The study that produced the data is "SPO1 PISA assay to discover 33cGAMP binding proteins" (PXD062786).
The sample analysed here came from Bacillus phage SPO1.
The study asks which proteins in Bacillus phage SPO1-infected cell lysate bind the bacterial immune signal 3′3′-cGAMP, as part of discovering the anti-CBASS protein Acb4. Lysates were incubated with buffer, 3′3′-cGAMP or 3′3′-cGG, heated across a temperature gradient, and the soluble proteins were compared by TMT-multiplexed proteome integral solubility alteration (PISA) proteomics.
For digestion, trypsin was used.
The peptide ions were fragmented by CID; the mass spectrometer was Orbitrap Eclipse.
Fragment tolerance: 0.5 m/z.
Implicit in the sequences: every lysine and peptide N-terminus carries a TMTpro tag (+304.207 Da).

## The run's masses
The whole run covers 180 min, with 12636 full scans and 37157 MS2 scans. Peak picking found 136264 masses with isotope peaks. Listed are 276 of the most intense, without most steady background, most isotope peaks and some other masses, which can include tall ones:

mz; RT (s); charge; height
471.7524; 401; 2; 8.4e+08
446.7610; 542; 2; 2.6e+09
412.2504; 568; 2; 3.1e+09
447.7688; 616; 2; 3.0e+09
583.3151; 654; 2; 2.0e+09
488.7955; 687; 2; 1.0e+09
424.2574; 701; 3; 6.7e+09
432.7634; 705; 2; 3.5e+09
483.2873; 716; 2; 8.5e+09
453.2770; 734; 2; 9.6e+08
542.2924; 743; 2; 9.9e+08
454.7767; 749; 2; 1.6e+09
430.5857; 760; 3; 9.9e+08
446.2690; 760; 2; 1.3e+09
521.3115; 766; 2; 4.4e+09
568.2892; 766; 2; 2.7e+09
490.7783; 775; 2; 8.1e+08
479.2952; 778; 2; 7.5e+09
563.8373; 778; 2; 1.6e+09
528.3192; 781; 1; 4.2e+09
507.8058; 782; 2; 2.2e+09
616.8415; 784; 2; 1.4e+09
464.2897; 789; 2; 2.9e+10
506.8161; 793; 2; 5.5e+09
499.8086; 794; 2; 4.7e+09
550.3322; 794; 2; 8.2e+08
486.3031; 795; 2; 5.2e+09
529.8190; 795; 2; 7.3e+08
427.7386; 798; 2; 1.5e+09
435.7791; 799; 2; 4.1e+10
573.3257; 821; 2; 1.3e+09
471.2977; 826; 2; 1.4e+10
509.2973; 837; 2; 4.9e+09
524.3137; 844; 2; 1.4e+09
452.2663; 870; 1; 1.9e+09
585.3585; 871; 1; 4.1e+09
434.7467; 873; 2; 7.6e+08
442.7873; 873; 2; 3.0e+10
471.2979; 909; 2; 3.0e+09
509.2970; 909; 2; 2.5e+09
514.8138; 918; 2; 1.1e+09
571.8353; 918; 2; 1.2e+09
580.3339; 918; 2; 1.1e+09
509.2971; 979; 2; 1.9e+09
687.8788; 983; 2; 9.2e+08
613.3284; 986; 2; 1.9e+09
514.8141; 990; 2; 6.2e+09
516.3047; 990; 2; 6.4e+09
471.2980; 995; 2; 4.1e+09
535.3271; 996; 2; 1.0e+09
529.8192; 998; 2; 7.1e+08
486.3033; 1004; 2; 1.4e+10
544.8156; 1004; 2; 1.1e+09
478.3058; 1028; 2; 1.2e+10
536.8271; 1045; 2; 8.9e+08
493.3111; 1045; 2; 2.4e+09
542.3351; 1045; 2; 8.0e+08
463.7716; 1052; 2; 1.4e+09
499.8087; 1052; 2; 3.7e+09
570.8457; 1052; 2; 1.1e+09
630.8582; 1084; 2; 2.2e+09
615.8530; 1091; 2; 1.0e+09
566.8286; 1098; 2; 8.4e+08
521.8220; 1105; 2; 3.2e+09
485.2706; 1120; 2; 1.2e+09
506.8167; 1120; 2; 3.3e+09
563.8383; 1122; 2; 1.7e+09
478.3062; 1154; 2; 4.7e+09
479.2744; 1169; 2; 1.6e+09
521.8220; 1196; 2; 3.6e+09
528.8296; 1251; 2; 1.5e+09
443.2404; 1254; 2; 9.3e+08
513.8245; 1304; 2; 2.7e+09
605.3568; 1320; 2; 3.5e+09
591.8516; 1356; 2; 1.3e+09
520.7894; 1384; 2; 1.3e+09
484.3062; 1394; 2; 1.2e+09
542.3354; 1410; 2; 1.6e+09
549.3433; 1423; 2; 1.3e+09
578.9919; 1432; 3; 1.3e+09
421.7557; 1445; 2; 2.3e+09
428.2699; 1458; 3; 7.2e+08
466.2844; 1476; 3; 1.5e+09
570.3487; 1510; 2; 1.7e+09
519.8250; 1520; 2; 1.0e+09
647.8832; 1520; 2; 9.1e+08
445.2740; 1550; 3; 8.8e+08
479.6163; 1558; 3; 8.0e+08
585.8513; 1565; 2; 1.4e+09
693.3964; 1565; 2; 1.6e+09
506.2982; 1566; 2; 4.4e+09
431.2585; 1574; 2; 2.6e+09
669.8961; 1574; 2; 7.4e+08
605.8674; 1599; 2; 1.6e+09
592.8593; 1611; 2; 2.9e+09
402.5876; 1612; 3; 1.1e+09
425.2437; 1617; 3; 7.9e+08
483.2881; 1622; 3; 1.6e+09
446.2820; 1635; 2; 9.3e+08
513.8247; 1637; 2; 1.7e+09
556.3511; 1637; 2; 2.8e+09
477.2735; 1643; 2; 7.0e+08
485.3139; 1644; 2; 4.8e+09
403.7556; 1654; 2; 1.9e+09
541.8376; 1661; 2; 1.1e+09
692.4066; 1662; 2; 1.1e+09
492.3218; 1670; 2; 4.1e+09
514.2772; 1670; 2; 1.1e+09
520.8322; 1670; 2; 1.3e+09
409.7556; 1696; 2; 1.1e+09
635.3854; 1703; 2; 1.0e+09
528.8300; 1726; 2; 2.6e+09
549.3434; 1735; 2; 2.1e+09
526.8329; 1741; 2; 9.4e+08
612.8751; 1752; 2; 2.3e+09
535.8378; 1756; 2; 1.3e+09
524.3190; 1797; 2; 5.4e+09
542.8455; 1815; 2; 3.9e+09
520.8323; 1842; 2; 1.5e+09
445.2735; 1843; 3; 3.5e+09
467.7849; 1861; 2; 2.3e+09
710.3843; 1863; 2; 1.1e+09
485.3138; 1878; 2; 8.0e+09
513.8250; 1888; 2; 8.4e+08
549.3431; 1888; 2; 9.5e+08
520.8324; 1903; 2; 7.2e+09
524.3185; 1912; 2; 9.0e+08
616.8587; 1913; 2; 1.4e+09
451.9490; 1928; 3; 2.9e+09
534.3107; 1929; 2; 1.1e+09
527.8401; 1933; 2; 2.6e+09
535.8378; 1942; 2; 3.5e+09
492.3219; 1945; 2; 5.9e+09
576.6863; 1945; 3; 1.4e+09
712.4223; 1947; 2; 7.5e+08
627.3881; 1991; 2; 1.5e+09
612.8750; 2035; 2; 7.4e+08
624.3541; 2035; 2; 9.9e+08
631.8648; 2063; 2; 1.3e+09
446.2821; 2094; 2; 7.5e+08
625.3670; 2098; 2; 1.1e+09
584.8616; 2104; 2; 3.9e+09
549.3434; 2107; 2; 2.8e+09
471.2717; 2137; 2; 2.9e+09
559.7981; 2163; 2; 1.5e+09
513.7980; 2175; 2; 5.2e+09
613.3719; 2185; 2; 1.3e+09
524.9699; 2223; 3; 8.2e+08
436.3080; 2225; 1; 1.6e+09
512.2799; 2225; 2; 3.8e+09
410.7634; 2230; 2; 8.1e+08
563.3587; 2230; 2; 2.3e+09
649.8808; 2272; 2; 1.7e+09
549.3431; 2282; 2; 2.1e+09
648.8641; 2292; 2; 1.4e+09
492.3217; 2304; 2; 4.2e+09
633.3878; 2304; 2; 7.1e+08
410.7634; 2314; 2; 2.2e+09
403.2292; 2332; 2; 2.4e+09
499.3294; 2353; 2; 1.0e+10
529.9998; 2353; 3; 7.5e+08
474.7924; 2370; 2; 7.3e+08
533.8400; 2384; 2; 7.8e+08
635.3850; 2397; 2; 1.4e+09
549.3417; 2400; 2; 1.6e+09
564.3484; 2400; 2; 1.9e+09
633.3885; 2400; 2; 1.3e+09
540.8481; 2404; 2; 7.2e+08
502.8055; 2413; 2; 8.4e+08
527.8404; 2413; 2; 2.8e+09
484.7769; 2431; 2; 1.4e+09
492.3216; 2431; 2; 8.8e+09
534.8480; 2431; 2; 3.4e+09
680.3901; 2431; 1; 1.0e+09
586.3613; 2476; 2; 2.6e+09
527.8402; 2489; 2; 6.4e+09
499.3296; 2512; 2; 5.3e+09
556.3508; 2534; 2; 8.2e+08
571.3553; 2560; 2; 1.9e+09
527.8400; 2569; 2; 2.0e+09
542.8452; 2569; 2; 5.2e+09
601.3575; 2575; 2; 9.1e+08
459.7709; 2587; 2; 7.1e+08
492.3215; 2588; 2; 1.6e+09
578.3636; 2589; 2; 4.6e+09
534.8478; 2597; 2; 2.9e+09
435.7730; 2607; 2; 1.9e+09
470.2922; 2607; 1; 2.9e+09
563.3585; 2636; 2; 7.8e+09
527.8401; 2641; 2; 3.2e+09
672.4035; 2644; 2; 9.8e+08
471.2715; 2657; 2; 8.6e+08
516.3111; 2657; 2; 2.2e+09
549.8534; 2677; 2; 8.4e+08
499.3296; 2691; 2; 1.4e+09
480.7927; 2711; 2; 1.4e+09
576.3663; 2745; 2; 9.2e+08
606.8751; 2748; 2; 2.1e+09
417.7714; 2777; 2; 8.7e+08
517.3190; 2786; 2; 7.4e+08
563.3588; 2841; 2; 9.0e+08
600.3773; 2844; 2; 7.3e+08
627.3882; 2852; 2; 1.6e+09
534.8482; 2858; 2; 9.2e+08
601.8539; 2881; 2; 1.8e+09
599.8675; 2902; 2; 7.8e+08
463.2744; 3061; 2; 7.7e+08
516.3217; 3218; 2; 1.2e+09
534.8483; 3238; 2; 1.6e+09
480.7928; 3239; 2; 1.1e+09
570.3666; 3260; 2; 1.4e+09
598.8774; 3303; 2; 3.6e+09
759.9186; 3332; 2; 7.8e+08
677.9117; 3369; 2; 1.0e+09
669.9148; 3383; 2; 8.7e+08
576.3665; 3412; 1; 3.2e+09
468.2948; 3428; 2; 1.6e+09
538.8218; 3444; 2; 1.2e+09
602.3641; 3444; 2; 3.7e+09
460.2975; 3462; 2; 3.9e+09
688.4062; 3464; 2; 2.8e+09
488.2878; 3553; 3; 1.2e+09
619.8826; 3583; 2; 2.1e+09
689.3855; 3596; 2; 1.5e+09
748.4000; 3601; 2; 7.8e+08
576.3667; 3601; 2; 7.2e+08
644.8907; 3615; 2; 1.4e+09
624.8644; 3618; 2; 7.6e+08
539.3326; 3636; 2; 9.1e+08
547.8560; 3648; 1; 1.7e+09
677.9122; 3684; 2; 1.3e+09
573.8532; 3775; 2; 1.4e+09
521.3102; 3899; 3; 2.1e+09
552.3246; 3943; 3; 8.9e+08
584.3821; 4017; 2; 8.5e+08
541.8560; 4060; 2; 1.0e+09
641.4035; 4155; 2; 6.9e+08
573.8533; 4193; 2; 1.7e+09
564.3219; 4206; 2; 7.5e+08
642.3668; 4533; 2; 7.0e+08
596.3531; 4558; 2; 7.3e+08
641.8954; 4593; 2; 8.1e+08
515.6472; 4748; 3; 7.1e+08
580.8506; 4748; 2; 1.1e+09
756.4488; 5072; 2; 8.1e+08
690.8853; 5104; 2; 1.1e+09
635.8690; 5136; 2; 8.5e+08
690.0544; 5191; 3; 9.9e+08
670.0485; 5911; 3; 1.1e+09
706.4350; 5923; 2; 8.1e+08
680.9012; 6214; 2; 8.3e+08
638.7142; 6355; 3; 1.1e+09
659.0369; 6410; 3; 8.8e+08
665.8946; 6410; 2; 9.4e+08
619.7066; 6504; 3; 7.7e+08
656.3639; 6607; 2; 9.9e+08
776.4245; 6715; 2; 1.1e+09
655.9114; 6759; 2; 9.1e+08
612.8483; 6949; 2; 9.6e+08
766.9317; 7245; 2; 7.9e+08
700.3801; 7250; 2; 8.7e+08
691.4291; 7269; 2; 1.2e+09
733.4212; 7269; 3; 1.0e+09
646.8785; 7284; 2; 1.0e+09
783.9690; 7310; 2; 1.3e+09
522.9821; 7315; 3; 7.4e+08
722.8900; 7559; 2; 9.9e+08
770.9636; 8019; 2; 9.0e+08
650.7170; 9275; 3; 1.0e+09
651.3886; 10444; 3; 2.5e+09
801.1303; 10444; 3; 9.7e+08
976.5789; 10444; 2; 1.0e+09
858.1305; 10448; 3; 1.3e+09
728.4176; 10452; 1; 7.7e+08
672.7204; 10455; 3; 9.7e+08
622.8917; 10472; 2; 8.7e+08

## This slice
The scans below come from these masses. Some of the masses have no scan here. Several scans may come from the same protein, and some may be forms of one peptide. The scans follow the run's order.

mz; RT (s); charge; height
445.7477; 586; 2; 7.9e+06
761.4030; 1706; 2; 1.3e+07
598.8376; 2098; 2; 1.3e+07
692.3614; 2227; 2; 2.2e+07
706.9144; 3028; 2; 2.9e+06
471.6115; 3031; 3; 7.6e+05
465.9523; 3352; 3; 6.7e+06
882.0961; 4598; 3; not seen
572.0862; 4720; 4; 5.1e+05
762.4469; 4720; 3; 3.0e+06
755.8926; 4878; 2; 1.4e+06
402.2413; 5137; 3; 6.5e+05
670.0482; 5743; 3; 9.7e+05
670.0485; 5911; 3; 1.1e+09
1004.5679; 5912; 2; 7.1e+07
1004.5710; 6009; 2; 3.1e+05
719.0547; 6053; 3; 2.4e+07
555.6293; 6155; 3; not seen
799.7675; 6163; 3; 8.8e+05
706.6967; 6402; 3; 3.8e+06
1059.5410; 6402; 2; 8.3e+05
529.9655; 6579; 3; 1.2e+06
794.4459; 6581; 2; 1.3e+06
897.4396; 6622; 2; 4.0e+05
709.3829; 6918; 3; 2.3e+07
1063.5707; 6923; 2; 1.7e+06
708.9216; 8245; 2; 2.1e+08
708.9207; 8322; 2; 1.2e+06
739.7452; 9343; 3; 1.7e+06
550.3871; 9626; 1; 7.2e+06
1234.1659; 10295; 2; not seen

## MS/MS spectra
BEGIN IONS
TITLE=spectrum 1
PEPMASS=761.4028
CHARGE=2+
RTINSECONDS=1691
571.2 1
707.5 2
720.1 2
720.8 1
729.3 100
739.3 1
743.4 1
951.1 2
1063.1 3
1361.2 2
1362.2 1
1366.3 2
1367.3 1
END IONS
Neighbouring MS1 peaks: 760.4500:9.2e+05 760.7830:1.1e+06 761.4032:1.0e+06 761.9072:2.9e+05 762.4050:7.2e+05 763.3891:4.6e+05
Best hit: TQGM[+15.9949]NVPTPTR
P(correct): 0.60
Also possible: none in contention
Protein: Gene 27 protein (27, P06228), if the peptide is right
Peak labels: none

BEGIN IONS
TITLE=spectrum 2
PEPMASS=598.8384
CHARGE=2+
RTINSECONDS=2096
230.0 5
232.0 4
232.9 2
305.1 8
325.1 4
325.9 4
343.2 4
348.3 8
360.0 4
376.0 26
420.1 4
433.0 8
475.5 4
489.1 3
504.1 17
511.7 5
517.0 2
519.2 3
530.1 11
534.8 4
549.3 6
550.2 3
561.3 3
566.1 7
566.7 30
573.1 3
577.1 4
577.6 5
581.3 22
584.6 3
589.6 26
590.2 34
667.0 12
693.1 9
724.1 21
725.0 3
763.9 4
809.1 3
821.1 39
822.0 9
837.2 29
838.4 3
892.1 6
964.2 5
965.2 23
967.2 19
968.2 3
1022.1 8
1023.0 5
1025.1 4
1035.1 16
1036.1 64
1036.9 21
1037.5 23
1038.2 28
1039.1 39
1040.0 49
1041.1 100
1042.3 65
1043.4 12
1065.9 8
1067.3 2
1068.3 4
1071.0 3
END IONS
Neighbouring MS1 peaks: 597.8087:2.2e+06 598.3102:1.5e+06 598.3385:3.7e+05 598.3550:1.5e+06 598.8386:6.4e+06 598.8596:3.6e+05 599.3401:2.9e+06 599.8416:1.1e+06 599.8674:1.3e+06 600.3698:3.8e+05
Best hit: AGAYGIQGR
P(correct): 0.99
Also possible: none in contention
Peak labels: y8 821.1 | b6 837.2 | b1 376.0 | precursor-H2O++ 589.6 | b7 965.2 | b5 724.1 | b3 504.1 | y5 530.1 | y6 693.1 | y8 isotope 822.0 | b2 433.0 | y2 232.0 | y3 360.0 | b6 isotope 838.4 | b5 isotope 725.0

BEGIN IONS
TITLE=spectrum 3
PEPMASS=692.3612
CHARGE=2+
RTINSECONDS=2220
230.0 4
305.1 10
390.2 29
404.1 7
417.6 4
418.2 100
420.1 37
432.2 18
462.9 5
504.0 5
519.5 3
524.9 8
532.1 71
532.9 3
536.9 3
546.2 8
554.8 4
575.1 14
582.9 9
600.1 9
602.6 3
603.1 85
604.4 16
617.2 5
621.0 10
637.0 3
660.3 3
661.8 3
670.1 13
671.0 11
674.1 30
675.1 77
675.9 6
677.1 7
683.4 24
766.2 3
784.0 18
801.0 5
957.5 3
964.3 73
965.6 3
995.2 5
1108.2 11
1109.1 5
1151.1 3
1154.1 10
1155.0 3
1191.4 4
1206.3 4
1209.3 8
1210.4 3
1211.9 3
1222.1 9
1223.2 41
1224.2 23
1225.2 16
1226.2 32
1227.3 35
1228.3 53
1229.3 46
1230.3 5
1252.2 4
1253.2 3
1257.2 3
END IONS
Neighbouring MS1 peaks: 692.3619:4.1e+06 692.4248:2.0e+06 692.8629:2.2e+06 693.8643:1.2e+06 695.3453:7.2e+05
Best hit: DYNSPNITR
P(correct): 0.60
Also possible: none in contention
Protein: Gene 27 protein (27, P06228), if the peptide is right
Peak labels: y8 964.3 | b1 420.1 | precursor-H2O++ 683.4 | b4 784.0 | y6-NH3 670.1 | b7 1108.2 | b2 582.9 | y5 600.1 | b8 1209.3 | b7 isotope 1109.1 | b6 995.2 | b8-H2O 1191.4 | b8 isotope 1210.4 | b4-H2O 766.2

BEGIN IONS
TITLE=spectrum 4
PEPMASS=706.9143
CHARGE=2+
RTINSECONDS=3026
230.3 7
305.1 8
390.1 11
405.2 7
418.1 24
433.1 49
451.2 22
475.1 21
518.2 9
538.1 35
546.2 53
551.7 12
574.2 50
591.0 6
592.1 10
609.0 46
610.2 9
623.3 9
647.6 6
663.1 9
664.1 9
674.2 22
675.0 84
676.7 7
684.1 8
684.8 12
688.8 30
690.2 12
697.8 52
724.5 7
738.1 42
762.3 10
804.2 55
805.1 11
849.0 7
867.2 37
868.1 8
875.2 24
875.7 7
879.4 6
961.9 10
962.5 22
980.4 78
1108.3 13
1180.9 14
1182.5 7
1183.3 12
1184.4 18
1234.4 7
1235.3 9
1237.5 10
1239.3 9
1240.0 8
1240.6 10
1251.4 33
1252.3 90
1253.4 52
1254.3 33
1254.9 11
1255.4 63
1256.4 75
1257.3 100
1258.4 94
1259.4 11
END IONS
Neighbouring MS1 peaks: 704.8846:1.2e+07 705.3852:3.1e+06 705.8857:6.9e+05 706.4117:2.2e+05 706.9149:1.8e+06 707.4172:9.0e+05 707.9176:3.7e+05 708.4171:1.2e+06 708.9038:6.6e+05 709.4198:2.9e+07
Best hit: QLEEASK
P(correct): 0.99
Also possible: none in contention
Peak labels: b3 675.0 | y6 980.4 | b4 804.2 | b2 546.2 | precursor-H2O++ 697.8 | b1 433.1 | y3 609.0 | y4 738.1 | y5 867.2 | y2 538.1 | b5 875.2 | y1 451.2 | b4 isotope 805.1 | y3-NH3 592.1 | a2 518.2 | y3 isotope 610.2 | y5 isotope 868.1 | a1 405.2 | y3-H2O 591.0

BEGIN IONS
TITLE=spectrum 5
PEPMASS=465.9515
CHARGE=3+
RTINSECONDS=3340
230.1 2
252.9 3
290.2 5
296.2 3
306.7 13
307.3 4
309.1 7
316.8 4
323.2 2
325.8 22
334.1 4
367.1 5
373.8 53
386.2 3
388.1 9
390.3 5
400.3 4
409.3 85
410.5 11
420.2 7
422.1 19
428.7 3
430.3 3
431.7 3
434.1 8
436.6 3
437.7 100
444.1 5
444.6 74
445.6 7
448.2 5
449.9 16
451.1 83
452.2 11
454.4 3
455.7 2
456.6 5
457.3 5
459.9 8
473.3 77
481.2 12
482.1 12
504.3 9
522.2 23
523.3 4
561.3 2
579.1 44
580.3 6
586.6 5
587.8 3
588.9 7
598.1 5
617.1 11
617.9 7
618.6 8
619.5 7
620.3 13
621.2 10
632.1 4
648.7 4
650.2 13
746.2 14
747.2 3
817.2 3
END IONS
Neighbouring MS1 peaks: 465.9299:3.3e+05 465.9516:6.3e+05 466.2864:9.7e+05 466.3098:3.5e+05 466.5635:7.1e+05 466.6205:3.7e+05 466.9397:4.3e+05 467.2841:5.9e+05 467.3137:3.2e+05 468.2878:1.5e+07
Best hit: AQIEAGAK
P(correct): 0.99
Also possible: none in contention
Peak labels: b6++ 437.7 | b5++ 409.3 | y1 451.1 | b7++ 473.3 | b4++ 373.8 | y3 579.1 | y2 522.2 | y4++ 325.8 | b4 746.2 | y4 650.2 | b3 617.1 | y1 isotope 452.2 | y1-NH3 434.1 | y3 isotope 580.3 | y2 isotope 523.3 | b4 isotope 747.2 | b5 817.2

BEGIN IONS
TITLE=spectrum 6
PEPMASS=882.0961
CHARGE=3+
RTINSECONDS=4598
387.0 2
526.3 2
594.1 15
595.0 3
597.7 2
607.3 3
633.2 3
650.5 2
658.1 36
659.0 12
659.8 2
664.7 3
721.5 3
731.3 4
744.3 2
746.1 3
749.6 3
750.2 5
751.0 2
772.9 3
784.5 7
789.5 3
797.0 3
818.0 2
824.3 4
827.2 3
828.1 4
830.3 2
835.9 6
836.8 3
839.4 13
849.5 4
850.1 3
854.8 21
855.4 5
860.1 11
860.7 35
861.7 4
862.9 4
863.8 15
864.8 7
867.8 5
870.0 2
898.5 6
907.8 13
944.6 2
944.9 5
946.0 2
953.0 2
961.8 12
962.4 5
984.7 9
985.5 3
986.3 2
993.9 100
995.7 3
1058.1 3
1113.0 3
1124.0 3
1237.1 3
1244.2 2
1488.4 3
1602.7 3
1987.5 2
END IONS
Best hit: NVLIEM[+15.9949]HGNNGSIDGDPPAAM[+15.9949]R
P(correct): 0.90
Also possible: none in contention
Peak labels: b16++ 993.9 | y6 658.1 | b14++ 907.8 | y8 830.3

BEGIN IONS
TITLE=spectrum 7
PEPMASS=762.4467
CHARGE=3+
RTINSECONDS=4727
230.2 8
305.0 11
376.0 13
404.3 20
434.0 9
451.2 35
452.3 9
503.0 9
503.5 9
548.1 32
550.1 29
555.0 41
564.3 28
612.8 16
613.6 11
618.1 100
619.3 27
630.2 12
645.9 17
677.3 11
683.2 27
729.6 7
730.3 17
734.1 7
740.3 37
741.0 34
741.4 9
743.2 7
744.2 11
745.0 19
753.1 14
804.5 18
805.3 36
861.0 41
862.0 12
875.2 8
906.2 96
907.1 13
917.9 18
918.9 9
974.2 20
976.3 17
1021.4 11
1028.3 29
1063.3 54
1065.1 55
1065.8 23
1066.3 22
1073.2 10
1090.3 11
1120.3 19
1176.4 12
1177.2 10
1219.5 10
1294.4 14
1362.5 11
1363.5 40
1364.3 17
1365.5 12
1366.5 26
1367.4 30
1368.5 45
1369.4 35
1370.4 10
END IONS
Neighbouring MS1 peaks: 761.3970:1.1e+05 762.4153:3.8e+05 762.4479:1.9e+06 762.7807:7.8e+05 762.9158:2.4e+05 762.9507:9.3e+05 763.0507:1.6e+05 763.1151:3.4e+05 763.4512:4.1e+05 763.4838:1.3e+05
Best hit: KQEDQQDQLLK
P(correct): 0.98
Also possible: none in contention
Peak labels: y4 or b8++ 805.3 | y1 451.2 | b7++ 741.0 | y2 564.3 | b6++ 683.2 | b10++ 917.9 | y3 677.3 | y1 isotope 452.3

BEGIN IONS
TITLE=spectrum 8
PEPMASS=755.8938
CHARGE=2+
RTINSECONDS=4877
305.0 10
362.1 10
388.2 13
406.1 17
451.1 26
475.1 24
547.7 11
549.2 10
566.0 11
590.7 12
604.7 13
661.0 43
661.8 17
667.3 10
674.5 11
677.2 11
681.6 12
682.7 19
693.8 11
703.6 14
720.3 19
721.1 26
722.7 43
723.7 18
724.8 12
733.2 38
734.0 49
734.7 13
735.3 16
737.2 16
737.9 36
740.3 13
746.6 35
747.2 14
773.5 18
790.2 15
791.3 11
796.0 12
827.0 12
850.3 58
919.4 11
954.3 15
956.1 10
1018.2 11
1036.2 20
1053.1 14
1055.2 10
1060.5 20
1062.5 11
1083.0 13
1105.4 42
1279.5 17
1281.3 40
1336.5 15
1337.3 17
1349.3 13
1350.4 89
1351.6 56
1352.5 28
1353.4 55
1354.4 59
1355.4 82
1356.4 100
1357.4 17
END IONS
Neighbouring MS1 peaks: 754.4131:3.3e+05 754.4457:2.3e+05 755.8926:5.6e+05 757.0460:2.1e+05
Best hit: TSVEEWSVGGR
P(correct): 0.99
Also possible: none in contention
Peak labels: b5 850.3 | y6 661.0 | y10 1105.4 | precursor-H2O++ 746.6 | b4 721.1 | y5 or b2-H2O 475.1 | b6 1036.2 | b1 406.1 | b9 1279.5 | y7 790.2 | b10 1336.5 | y4 388.2 | y9 or b6-H2O 1018.2 | y8 919.4

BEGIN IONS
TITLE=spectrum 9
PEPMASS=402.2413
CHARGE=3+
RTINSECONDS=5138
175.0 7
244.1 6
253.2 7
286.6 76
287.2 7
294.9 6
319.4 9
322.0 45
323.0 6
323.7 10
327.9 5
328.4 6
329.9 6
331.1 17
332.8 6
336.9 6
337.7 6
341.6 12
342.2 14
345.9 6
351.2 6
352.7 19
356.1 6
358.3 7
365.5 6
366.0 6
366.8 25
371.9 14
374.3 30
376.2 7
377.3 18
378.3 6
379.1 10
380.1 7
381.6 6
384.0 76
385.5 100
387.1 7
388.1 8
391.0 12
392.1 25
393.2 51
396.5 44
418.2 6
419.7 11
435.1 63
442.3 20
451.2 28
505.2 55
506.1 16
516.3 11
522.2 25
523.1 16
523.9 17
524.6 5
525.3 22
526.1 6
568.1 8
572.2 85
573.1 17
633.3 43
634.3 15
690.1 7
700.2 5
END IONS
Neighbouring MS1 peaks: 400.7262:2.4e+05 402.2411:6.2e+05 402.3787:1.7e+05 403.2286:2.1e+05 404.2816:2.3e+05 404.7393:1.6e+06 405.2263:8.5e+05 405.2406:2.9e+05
Best hit: SLQHLFR
P(correct): 0.99
Also possible: none in contention
Peak labels: b4++ 385.5 | y4 572.2 | y4++ 286.6 | y3 435.1 | b2 505.2 | y2 322.0 | precursor-H2O+++ 396.5 | b3 633.3 | b1 392.1 | b5++ 442.3 | y4 isotope 573.1 | b2 isotope 506.1 | b3 isotope 634.3 | y1 175.0 | y3-NH3 418.2 | y5 700.2

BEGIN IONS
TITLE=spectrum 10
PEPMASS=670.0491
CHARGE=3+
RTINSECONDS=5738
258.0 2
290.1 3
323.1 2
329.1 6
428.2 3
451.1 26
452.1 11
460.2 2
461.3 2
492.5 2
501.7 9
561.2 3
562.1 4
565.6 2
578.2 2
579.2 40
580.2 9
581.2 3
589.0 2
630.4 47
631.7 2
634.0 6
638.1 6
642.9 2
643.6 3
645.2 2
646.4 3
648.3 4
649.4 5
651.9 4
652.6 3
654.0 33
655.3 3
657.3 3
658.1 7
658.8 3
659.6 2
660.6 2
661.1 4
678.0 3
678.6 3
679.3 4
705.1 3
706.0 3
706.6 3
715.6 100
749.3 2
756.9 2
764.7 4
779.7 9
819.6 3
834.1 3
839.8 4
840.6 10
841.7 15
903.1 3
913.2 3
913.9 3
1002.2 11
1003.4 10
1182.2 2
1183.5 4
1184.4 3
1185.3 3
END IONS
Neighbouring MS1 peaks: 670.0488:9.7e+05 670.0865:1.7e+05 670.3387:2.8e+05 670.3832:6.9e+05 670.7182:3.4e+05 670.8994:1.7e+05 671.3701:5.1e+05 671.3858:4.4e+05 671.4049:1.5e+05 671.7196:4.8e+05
Best hit: LNDNAAVQEAVQK
P(correct): 0.99
Also possible: none in contention
Peak labels: b11++ 715.6 | b9++ 630.4 | y2 579.2 | y1 451.1 | b7 1002.2 | y2 isotope 580.2 | b7++ 501.7 | b12++ 779.7 | y2-H2O 561.2 | y4 749.3

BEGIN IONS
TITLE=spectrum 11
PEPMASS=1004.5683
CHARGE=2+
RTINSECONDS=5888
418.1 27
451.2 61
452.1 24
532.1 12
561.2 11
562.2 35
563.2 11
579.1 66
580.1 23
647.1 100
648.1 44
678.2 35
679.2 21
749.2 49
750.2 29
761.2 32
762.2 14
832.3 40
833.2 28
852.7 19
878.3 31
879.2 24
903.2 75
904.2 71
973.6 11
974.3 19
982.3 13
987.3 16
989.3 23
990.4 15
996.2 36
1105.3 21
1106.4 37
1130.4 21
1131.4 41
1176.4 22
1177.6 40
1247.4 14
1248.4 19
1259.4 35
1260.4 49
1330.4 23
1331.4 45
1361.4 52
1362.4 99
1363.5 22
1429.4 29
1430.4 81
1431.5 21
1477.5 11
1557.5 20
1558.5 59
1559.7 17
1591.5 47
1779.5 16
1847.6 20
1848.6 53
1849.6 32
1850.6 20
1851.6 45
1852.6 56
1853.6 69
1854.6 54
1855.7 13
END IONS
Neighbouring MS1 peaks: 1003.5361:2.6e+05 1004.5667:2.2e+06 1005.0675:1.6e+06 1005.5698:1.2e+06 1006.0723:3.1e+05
The same neutral mass as scan 10, in a different charge state, but 3 min later. The peaks in common include scan 10's y1, y2 and y4.
Best hit: LNDNAAVQEAVQK
P(correct): 0.99
Also possible: none in contention
Peak labels: b3 647.1 | b6 903.2 | y2 579.1 | y1 451.2 | y10 1361.4 | y4 749.2 | b3 isotope 648.1 | b5 832.3 | precursor-NH3++ 996.2 | y3 678.2 | b9 1259.4 | b4 761.2 | y5 878.3 | y4 isotope 750.2 | b11 1429.4 | b5 isotope 833.2 | b1 418.1 | y1 isotope 452.1 | y2 isotope 580.1 | y6-NH3 989.3 | b10 1330.4 | y8 1176.4 | b8 1130.4 | y3 isotope 679.2 | y7 1105.3 | b12 1557.5 | a7 974.3 | y6-NH3 isotope 990.4 | y9 1247.4 | b4 isotope 762.2 | b2 532.1 | y2-H2O 561.2

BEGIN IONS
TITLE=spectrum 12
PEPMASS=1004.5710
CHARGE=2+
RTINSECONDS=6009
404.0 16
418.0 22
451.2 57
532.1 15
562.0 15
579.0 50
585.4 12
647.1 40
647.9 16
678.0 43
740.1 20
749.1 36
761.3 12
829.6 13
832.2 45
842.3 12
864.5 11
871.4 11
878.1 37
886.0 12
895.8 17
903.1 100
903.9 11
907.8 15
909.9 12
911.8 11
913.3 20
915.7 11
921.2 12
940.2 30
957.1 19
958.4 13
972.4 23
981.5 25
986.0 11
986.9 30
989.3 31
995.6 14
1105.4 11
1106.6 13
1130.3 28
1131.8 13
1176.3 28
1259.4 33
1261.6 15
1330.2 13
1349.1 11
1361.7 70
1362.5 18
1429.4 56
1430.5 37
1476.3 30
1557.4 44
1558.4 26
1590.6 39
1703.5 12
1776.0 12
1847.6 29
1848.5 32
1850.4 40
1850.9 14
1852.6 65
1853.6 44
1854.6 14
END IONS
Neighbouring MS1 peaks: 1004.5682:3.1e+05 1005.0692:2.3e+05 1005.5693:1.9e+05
The same neutral mass as scan 10, at another charge, but 5 min later. Shared peaks include scan 10's y1, y2 and y4.
Best hit: LNDNAAVQEAVQK
P(correct): 0.99
Also possible: none in contention
Peak labels: b6 903.1 | y10 1361.7 | y1 451.2 | b11 1429.4 | y2 579.0 | b5 832.2 | b12 1557.4 | y3 678.0 | b3 647.1 | y12 1590.6 | y5 878.1 | b11 isotope 1430.5 | y4 749.1 | b9 1259.4 | y11 1476.3 | y8 1176.3 | b8 1130.3 | b12 isotope 1558.4 | b1 418.0 | y10 isotope 1362.5 | y2-NH3 562.0 | b2 532.1 | b10 1330.2 | b4 761.3 | y7 1105.4

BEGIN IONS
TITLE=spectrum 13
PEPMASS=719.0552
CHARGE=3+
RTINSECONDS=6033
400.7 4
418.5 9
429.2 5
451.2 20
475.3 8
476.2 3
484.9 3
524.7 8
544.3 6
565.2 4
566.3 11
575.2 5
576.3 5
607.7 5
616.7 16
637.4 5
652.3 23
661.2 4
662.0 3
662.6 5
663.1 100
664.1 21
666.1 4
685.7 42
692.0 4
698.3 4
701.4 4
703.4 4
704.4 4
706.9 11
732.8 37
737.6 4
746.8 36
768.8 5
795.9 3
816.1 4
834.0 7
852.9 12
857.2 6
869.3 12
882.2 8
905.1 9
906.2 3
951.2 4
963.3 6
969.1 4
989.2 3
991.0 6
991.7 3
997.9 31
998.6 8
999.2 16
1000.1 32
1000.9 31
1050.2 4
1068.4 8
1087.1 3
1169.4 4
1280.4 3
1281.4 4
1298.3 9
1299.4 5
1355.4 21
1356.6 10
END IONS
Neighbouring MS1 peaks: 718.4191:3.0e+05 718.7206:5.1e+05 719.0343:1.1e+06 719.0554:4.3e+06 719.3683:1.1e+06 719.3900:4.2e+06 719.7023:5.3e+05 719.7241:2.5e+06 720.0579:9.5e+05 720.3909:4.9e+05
Best hit: LFTSESVTEGHPDK
P(correct): 0.99
Also possible: none in contention
Peak labels: y3 663.1 | b11++ 746.8 | y3 isotope 664.1 | b10 1355.4 | y1 451.2 | y13++ 869.3 | b13++ 852.9 | y2 566.3 | b10 isotope 1356.6 | b9 1298.3 | b7 1068.4 | b5 882.2 | y7++ 544.3 | y5 857.2 | y5++ 429.2 | y9++ 637.4 | b9 isotope 1299.4 | b3 666.1 | b2 565.2 | y4++ 400.7 | b8 1169.4

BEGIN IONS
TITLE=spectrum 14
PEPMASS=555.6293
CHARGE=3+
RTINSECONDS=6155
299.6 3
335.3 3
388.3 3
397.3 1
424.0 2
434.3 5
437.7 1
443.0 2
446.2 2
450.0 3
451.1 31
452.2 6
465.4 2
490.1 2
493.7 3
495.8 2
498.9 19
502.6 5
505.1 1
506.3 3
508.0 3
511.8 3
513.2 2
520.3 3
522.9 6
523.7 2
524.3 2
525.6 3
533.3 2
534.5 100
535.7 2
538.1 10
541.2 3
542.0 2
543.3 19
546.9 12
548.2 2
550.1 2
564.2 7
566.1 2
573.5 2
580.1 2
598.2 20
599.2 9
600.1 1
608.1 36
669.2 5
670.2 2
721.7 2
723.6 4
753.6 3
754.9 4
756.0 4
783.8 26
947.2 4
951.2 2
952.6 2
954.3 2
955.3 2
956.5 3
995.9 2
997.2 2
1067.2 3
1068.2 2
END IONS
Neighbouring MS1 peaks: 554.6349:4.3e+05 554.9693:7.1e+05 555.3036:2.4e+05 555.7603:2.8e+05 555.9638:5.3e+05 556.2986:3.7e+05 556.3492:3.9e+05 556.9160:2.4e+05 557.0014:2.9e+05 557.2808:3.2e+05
Best hit: DGFNEEAFK
P(correct): 0.85
Also possible: none in contention
Peak labels: b7++ 534.5 | b8++ 608.1 | y1 451.1 | y2 598.2 | b6++ 498.9 | y2 isotope 599.2 | y1 isotope 452.2 | y3 669.2 | y3++ 335.3 | b7 1067.2 | y2++ 299.6 | y3 isotope 670.2

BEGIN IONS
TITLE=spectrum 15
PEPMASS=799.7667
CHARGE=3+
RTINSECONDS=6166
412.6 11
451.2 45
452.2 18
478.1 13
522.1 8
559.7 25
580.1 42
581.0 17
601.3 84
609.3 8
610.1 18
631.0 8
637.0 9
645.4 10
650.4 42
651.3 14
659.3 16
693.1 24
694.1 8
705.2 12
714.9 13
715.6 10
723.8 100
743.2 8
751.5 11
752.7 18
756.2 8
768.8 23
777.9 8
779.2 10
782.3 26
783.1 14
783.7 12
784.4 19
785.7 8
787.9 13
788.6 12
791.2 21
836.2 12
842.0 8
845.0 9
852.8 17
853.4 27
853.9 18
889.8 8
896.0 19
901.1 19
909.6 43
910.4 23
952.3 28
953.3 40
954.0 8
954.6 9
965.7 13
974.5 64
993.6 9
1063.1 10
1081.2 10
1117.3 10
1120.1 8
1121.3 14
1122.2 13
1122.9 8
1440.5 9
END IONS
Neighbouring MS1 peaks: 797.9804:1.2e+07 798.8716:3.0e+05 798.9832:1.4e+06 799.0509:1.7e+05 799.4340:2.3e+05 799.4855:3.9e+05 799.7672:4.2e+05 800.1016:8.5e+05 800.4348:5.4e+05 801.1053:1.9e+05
Best hit: ILHDNGYTVQGSDIEK
P(correct): 0.99
Also possible: none in contention
Peak labels: b10++ 723.8 | b8-NH3++ or b8-H2O++ 601.3 | b15++ 974.5 | y1 451.2 | b14++ 909.6 | b9-H2O++ or b3-H2O 650.4 | y2 580.1 | y6 952.3 | y3 693.1 | y4-NH3 791.2 | y1 isotope 452.2 | b8++ 610.1 | y2 isotope 581.0 | b13++ 852.8 | b9++ 659.3 | b7 1117.3 | y3 isotope 694.1

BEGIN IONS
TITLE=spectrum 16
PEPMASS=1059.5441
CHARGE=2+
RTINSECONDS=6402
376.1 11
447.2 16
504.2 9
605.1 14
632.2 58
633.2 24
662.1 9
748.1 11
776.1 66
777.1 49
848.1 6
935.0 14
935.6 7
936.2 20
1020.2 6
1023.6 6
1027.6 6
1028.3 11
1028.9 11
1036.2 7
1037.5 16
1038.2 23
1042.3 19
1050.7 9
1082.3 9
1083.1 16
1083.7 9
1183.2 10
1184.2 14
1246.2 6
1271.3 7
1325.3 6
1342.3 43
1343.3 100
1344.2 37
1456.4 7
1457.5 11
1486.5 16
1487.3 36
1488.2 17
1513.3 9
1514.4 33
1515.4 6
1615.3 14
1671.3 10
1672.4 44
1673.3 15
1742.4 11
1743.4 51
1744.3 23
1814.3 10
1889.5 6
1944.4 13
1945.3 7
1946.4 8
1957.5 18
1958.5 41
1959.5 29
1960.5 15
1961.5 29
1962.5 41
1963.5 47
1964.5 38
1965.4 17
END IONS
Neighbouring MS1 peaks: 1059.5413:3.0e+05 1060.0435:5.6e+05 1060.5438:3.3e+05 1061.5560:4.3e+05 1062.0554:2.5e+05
Best hit: AAGTGNPYFSTDTTAALR
P(correct): 0.99
Also possible: none in contention
Peak labels: b6 776.1 | y6 632.2 | y12 1342.3 | y6 isotope 633.2 | b12 1486.5 | b2 447.2 | b4 605.1 | y17 or b15-NH3 1742.4 | b1 376.1 | a6 or y14-H2O++ 748.1 | b9 1183.2 | y10 1082.3 | b3 504.2 | b5 662.1 | y14 1513.3 | y13 1456.4 | b8 1036.2 | y12-NH3 1325.3 | y8 848.1

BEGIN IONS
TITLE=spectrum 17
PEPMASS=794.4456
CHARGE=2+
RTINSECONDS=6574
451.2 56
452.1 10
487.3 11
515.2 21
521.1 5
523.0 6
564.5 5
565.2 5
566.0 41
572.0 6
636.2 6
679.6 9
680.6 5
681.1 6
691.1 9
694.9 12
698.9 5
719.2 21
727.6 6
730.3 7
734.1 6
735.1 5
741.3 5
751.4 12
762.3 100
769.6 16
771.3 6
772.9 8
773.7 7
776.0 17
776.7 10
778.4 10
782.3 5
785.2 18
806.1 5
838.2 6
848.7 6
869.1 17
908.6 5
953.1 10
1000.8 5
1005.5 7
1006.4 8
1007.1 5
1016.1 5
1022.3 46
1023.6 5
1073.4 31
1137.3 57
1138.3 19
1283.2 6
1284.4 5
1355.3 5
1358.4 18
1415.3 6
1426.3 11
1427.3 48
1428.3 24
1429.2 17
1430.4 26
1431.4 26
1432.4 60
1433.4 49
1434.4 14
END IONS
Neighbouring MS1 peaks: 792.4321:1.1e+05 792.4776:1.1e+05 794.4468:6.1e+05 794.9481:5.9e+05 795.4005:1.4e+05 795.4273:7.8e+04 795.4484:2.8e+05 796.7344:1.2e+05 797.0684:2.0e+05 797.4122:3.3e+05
Best hit: PLGFSTDDK
P(correct): 0.99
Also possible: none in contention
Peak labels: b8 1137.3 | y1 451.2 | b7 1022.3 | y2 566.0 | y7 1073.4 | b2 515.2 | b4 719.2 | b8 isotope 1138.3 | precursor-H2O++ 785.2 | y5 869.1 | a2 487.3 | y1 isotope 452.1 | y3 681.1 | b3 572.0 | b5 806.1 | y4 782.3

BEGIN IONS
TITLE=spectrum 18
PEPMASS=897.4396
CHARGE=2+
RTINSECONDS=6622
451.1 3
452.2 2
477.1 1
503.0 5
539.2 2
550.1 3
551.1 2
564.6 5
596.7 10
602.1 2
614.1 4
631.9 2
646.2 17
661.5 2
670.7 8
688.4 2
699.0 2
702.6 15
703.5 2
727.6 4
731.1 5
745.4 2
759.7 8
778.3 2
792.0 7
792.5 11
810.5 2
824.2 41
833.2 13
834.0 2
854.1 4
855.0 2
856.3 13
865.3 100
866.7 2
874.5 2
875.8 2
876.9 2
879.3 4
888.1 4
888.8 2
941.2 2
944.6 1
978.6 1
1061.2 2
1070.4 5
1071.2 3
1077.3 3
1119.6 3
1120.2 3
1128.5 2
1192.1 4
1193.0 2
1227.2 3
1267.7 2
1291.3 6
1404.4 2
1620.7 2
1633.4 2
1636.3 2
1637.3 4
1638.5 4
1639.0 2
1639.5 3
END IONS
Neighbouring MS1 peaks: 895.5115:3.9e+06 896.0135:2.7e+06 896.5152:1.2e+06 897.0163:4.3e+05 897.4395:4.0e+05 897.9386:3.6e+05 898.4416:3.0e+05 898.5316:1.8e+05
Best hit: M[+15.9949]LM[+15.9949]LDHDVLGGEQ
P(correct): 0.99
Also possible: none in contention
Peak labels: b12++ 824.2 | b8++ 646.2 | b9++ 702.6 | b7++ 596.7 | b8 1291.3 | y5 503.0 | y8 854.1 | b7 1192.1 | precursor-H2O++ 888.1 | b6 1077.3 | y7-H2O 699.0 | b7 isotope 1193.0 | y8 isotope 855.0

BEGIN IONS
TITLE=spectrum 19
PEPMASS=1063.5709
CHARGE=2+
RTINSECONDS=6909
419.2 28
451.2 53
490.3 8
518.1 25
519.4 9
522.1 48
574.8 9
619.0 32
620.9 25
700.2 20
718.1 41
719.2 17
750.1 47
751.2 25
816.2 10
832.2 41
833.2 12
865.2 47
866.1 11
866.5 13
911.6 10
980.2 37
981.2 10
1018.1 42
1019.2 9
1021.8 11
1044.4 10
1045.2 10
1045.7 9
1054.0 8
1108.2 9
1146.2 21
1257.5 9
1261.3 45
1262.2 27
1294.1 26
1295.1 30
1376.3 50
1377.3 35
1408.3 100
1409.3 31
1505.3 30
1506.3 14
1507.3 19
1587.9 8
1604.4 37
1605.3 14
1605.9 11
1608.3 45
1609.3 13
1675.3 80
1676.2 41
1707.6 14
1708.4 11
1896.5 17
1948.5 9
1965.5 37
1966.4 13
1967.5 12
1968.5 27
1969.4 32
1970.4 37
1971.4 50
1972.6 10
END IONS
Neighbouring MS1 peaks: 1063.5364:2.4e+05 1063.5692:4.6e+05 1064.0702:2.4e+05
Best hit: NVTVNWQDDEVAK
P(correct): 0.99
Also possible: none in contention
Peak labels: y9 1408.3 | y1 451.2 | b9 1376.3 | y2 522.1 | y4 750.1 | y5 865.2 | b8 1261.3 | b6 1018.1 | b5 832.2 | b4 718.1 | y6 980.2 | b11 1604.4 | b9 isotope 1377.3 | b3 619.0 | y9 isotope 1409.3 | b10 1505.3 | b1 419.2 | b8 isotope 1262.2 | y4 isotope 751.2 | b2 518.1 | b7 1146.2 | b4-H2O 700.2 | y10 1507.3 | b4 isotope 719.2 | y12 1707.6 | b11 isotope 1605.3 | b10 isotope 1506.3 | b5 isotope 833.2 | y5 isotope 866.1 | y6 isotope 981.2 | y7 1108.2 | b6 isotope 1019.2

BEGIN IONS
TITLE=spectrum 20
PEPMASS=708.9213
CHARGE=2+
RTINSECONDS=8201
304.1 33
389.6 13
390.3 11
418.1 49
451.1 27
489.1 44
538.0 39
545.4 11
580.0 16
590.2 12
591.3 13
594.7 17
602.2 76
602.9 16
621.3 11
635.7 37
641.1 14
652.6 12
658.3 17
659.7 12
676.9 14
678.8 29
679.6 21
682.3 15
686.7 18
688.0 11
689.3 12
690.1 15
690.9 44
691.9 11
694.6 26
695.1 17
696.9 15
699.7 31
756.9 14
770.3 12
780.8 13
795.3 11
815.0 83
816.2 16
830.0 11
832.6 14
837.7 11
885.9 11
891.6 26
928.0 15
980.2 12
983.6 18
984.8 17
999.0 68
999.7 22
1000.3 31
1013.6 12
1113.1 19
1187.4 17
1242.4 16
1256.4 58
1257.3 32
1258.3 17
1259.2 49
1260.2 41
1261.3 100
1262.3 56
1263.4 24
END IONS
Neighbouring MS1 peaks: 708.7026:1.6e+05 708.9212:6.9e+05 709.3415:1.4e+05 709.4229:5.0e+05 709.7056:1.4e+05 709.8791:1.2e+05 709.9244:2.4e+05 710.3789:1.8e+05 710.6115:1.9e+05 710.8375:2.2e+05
Best hit: IAIPALTEER
P(correct): 0.99
Also possible: none in contention
Peak labels: y7 815.0 | b3 602.2 | b1 418.1 | b2 489.1 | y2 304.1 | precursor-H2O++ 699.7 | y7 isotope 816.2 | b9 1242.4 | b5 770.3 | a1 390.3

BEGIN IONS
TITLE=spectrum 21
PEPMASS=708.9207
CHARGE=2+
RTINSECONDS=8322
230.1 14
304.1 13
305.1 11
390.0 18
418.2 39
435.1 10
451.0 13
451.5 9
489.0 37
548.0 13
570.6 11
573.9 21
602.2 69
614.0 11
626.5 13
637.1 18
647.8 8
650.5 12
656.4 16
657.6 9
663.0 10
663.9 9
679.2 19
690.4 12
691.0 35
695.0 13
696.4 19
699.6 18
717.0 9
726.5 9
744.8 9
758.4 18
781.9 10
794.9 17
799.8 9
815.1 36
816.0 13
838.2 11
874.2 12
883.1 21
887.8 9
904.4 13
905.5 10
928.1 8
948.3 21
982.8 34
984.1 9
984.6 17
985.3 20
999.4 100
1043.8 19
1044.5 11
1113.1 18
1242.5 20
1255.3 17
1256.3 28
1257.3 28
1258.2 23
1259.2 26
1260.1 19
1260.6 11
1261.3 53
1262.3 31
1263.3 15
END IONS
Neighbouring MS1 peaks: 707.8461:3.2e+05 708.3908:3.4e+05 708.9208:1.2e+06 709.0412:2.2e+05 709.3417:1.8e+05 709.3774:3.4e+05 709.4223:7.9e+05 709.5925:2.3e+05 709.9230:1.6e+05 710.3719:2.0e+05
Same precursor as scan 20, but 2 min later. The peaks in common include scan 20's b1, b2, b3, b9, y2 and y7.
Best hit: IAIPALTEER
P(correct): 0.99
Also possible: none in contention
Peak labels: y9 999.4 | b3 602.2 | b1 418.2 | b2 489.0 | y7 815.1 | b9 1242.5 | a1 390.0 | b7 984.6 | y7 isotope 816.0 | y2 304.1

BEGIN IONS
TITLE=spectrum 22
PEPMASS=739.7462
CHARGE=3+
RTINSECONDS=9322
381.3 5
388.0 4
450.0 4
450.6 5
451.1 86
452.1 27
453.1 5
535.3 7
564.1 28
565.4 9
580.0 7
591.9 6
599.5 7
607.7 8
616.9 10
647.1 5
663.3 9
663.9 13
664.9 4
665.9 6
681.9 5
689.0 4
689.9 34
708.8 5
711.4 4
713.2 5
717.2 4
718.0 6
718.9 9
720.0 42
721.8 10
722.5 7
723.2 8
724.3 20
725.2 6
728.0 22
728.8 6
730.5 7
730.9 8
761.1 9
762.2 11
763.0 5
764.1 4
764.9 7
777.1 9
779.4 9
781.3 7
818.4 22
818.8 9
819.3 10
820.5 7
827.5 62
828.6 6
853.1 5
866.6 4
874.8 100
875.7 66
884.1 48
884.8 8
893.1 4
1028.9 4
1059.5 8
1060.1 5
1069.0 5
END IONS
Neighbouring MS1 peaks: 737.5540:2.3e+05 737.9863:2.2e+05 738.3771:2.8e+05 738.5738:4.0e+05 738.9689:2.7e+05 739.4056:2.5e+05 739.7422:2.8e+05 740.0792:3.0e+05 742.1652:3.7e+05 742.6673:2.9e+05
Best hit: QYETLEEQLNTLK
P(correct): 0.99
Also possible: none in contention
Peak labels: b12-H2O++ 874.8 | y1 451.1 | b11++ 827.5 | b12++ 884.1 | b9++ 720.0 | y2 564.1 | y1 isotope 452.1 | b11-H2O++ 818.4 | y4-NH3 762.2 | b8++ 663.3 | y4 779.4 | b10++ 777.1

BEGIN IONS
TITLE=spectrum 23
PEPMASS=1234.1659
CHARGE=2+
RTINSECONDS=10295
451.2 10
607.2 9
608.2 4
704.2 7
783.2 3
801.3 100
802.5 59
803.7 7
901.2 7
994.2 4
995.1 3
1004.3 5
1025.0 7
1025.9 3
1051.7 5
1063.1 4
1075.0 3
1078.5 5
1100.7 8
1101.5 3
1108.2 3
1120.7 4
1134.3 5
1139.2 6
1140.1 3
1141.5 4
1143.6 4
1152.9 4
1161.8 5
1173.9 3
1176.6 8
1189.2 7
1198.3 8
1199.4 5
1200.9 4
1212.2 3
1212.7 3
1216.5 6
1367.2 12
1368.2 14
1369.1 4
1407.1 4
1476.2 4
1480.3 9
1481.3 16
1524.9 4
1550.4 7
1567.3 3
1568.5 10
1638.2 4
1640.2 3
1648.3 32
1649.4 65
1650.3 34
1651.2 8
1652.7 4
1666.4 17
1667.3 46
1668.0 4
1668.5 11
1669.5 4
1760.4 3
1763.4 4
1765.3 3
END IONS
Best hit: AEEEFDLNDLSVPPGVK
P(correct): 0.95
Also possible: none in contention
Peak labels: y5 801.3 | y5 isotope 802.5 | b12 1666.4 | b9 1367.2 | y1 451.2 | y3 607.2 | b10 1480.3 | y9-NH3 1198.3 | y8 1100.7 | y4 704.2 | b11-NH3 1550.4 | y9-NH3 isotope 1199.4 | y5-H2O 783.2 | y8 isotope 1101.5

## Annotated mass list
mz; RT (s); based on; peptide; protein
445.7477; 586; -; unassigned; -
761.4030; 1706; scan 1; TQGM[+15.9949]NVPTPTR (uncertain); Gene 27 protein (P06228), if the peptide is right
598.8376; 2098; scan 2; AGAYGIQGR; -
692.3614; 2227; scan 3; DYNSPNITR (uncertain); Gene 27 protein (P06228), if the peptide is right
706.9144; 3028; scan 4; QLEEASK; -
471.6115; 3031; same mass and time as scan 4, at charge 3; QLEEASK; -
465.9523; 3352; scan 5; AQIEAGAK; -
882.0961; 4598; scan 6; NVLIEM[+15.9949]HGNNGSIDGDPPAAM[+15.9949]R; -
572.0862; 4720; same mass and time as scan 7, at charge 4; KQEDQQDQLLK; -
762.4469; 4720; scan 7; KQEDQQDQLLK; -
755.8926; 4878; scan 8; TSVEEWSVGGR; -
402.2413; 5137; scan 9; SLQHLFR; -
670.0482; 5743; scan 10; LNDNAAVQEAVQK; -
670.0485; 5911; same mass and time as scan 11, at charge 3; LNDNAAVQEAVQK; -
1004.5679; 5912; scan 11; LNDNAAVQEAVQK; -
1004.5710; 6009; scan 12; LNDNAAVQEAVQK; -
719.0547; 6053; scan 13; LFTSESVTEGHPDK; -
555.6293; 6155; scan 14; DGFNEEAFK; -
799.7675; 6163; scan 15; ILHDNGYTVQGSDIEK; -
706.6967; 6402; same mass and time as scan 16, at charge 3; AAGTGNPYFSTDTTAALR; -
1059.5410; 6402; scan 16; AAGTGNPYFSTDTTAALR; -
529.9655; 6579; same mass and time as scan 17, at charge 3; PLGFSTDDK; -
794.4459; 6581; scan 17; PLGFSTDDK; -
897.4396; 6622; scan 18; M[+15.9949]LM[+15.9949]LDHDVLGGEQ; -
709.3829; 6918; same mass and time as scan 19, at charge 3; NVTVNWQDDEVAK; -
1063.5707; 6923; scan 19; NVTVNWQDDEVAK; -
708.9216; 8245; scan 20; IAIPALTEER; -
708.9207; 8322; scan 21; IAIPALTEER; -
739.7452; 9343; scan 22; QYETLEEQLNTLK; -
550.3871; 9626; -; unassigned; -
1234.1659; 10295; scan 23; AEEEFDLNDLSVPPGVK; -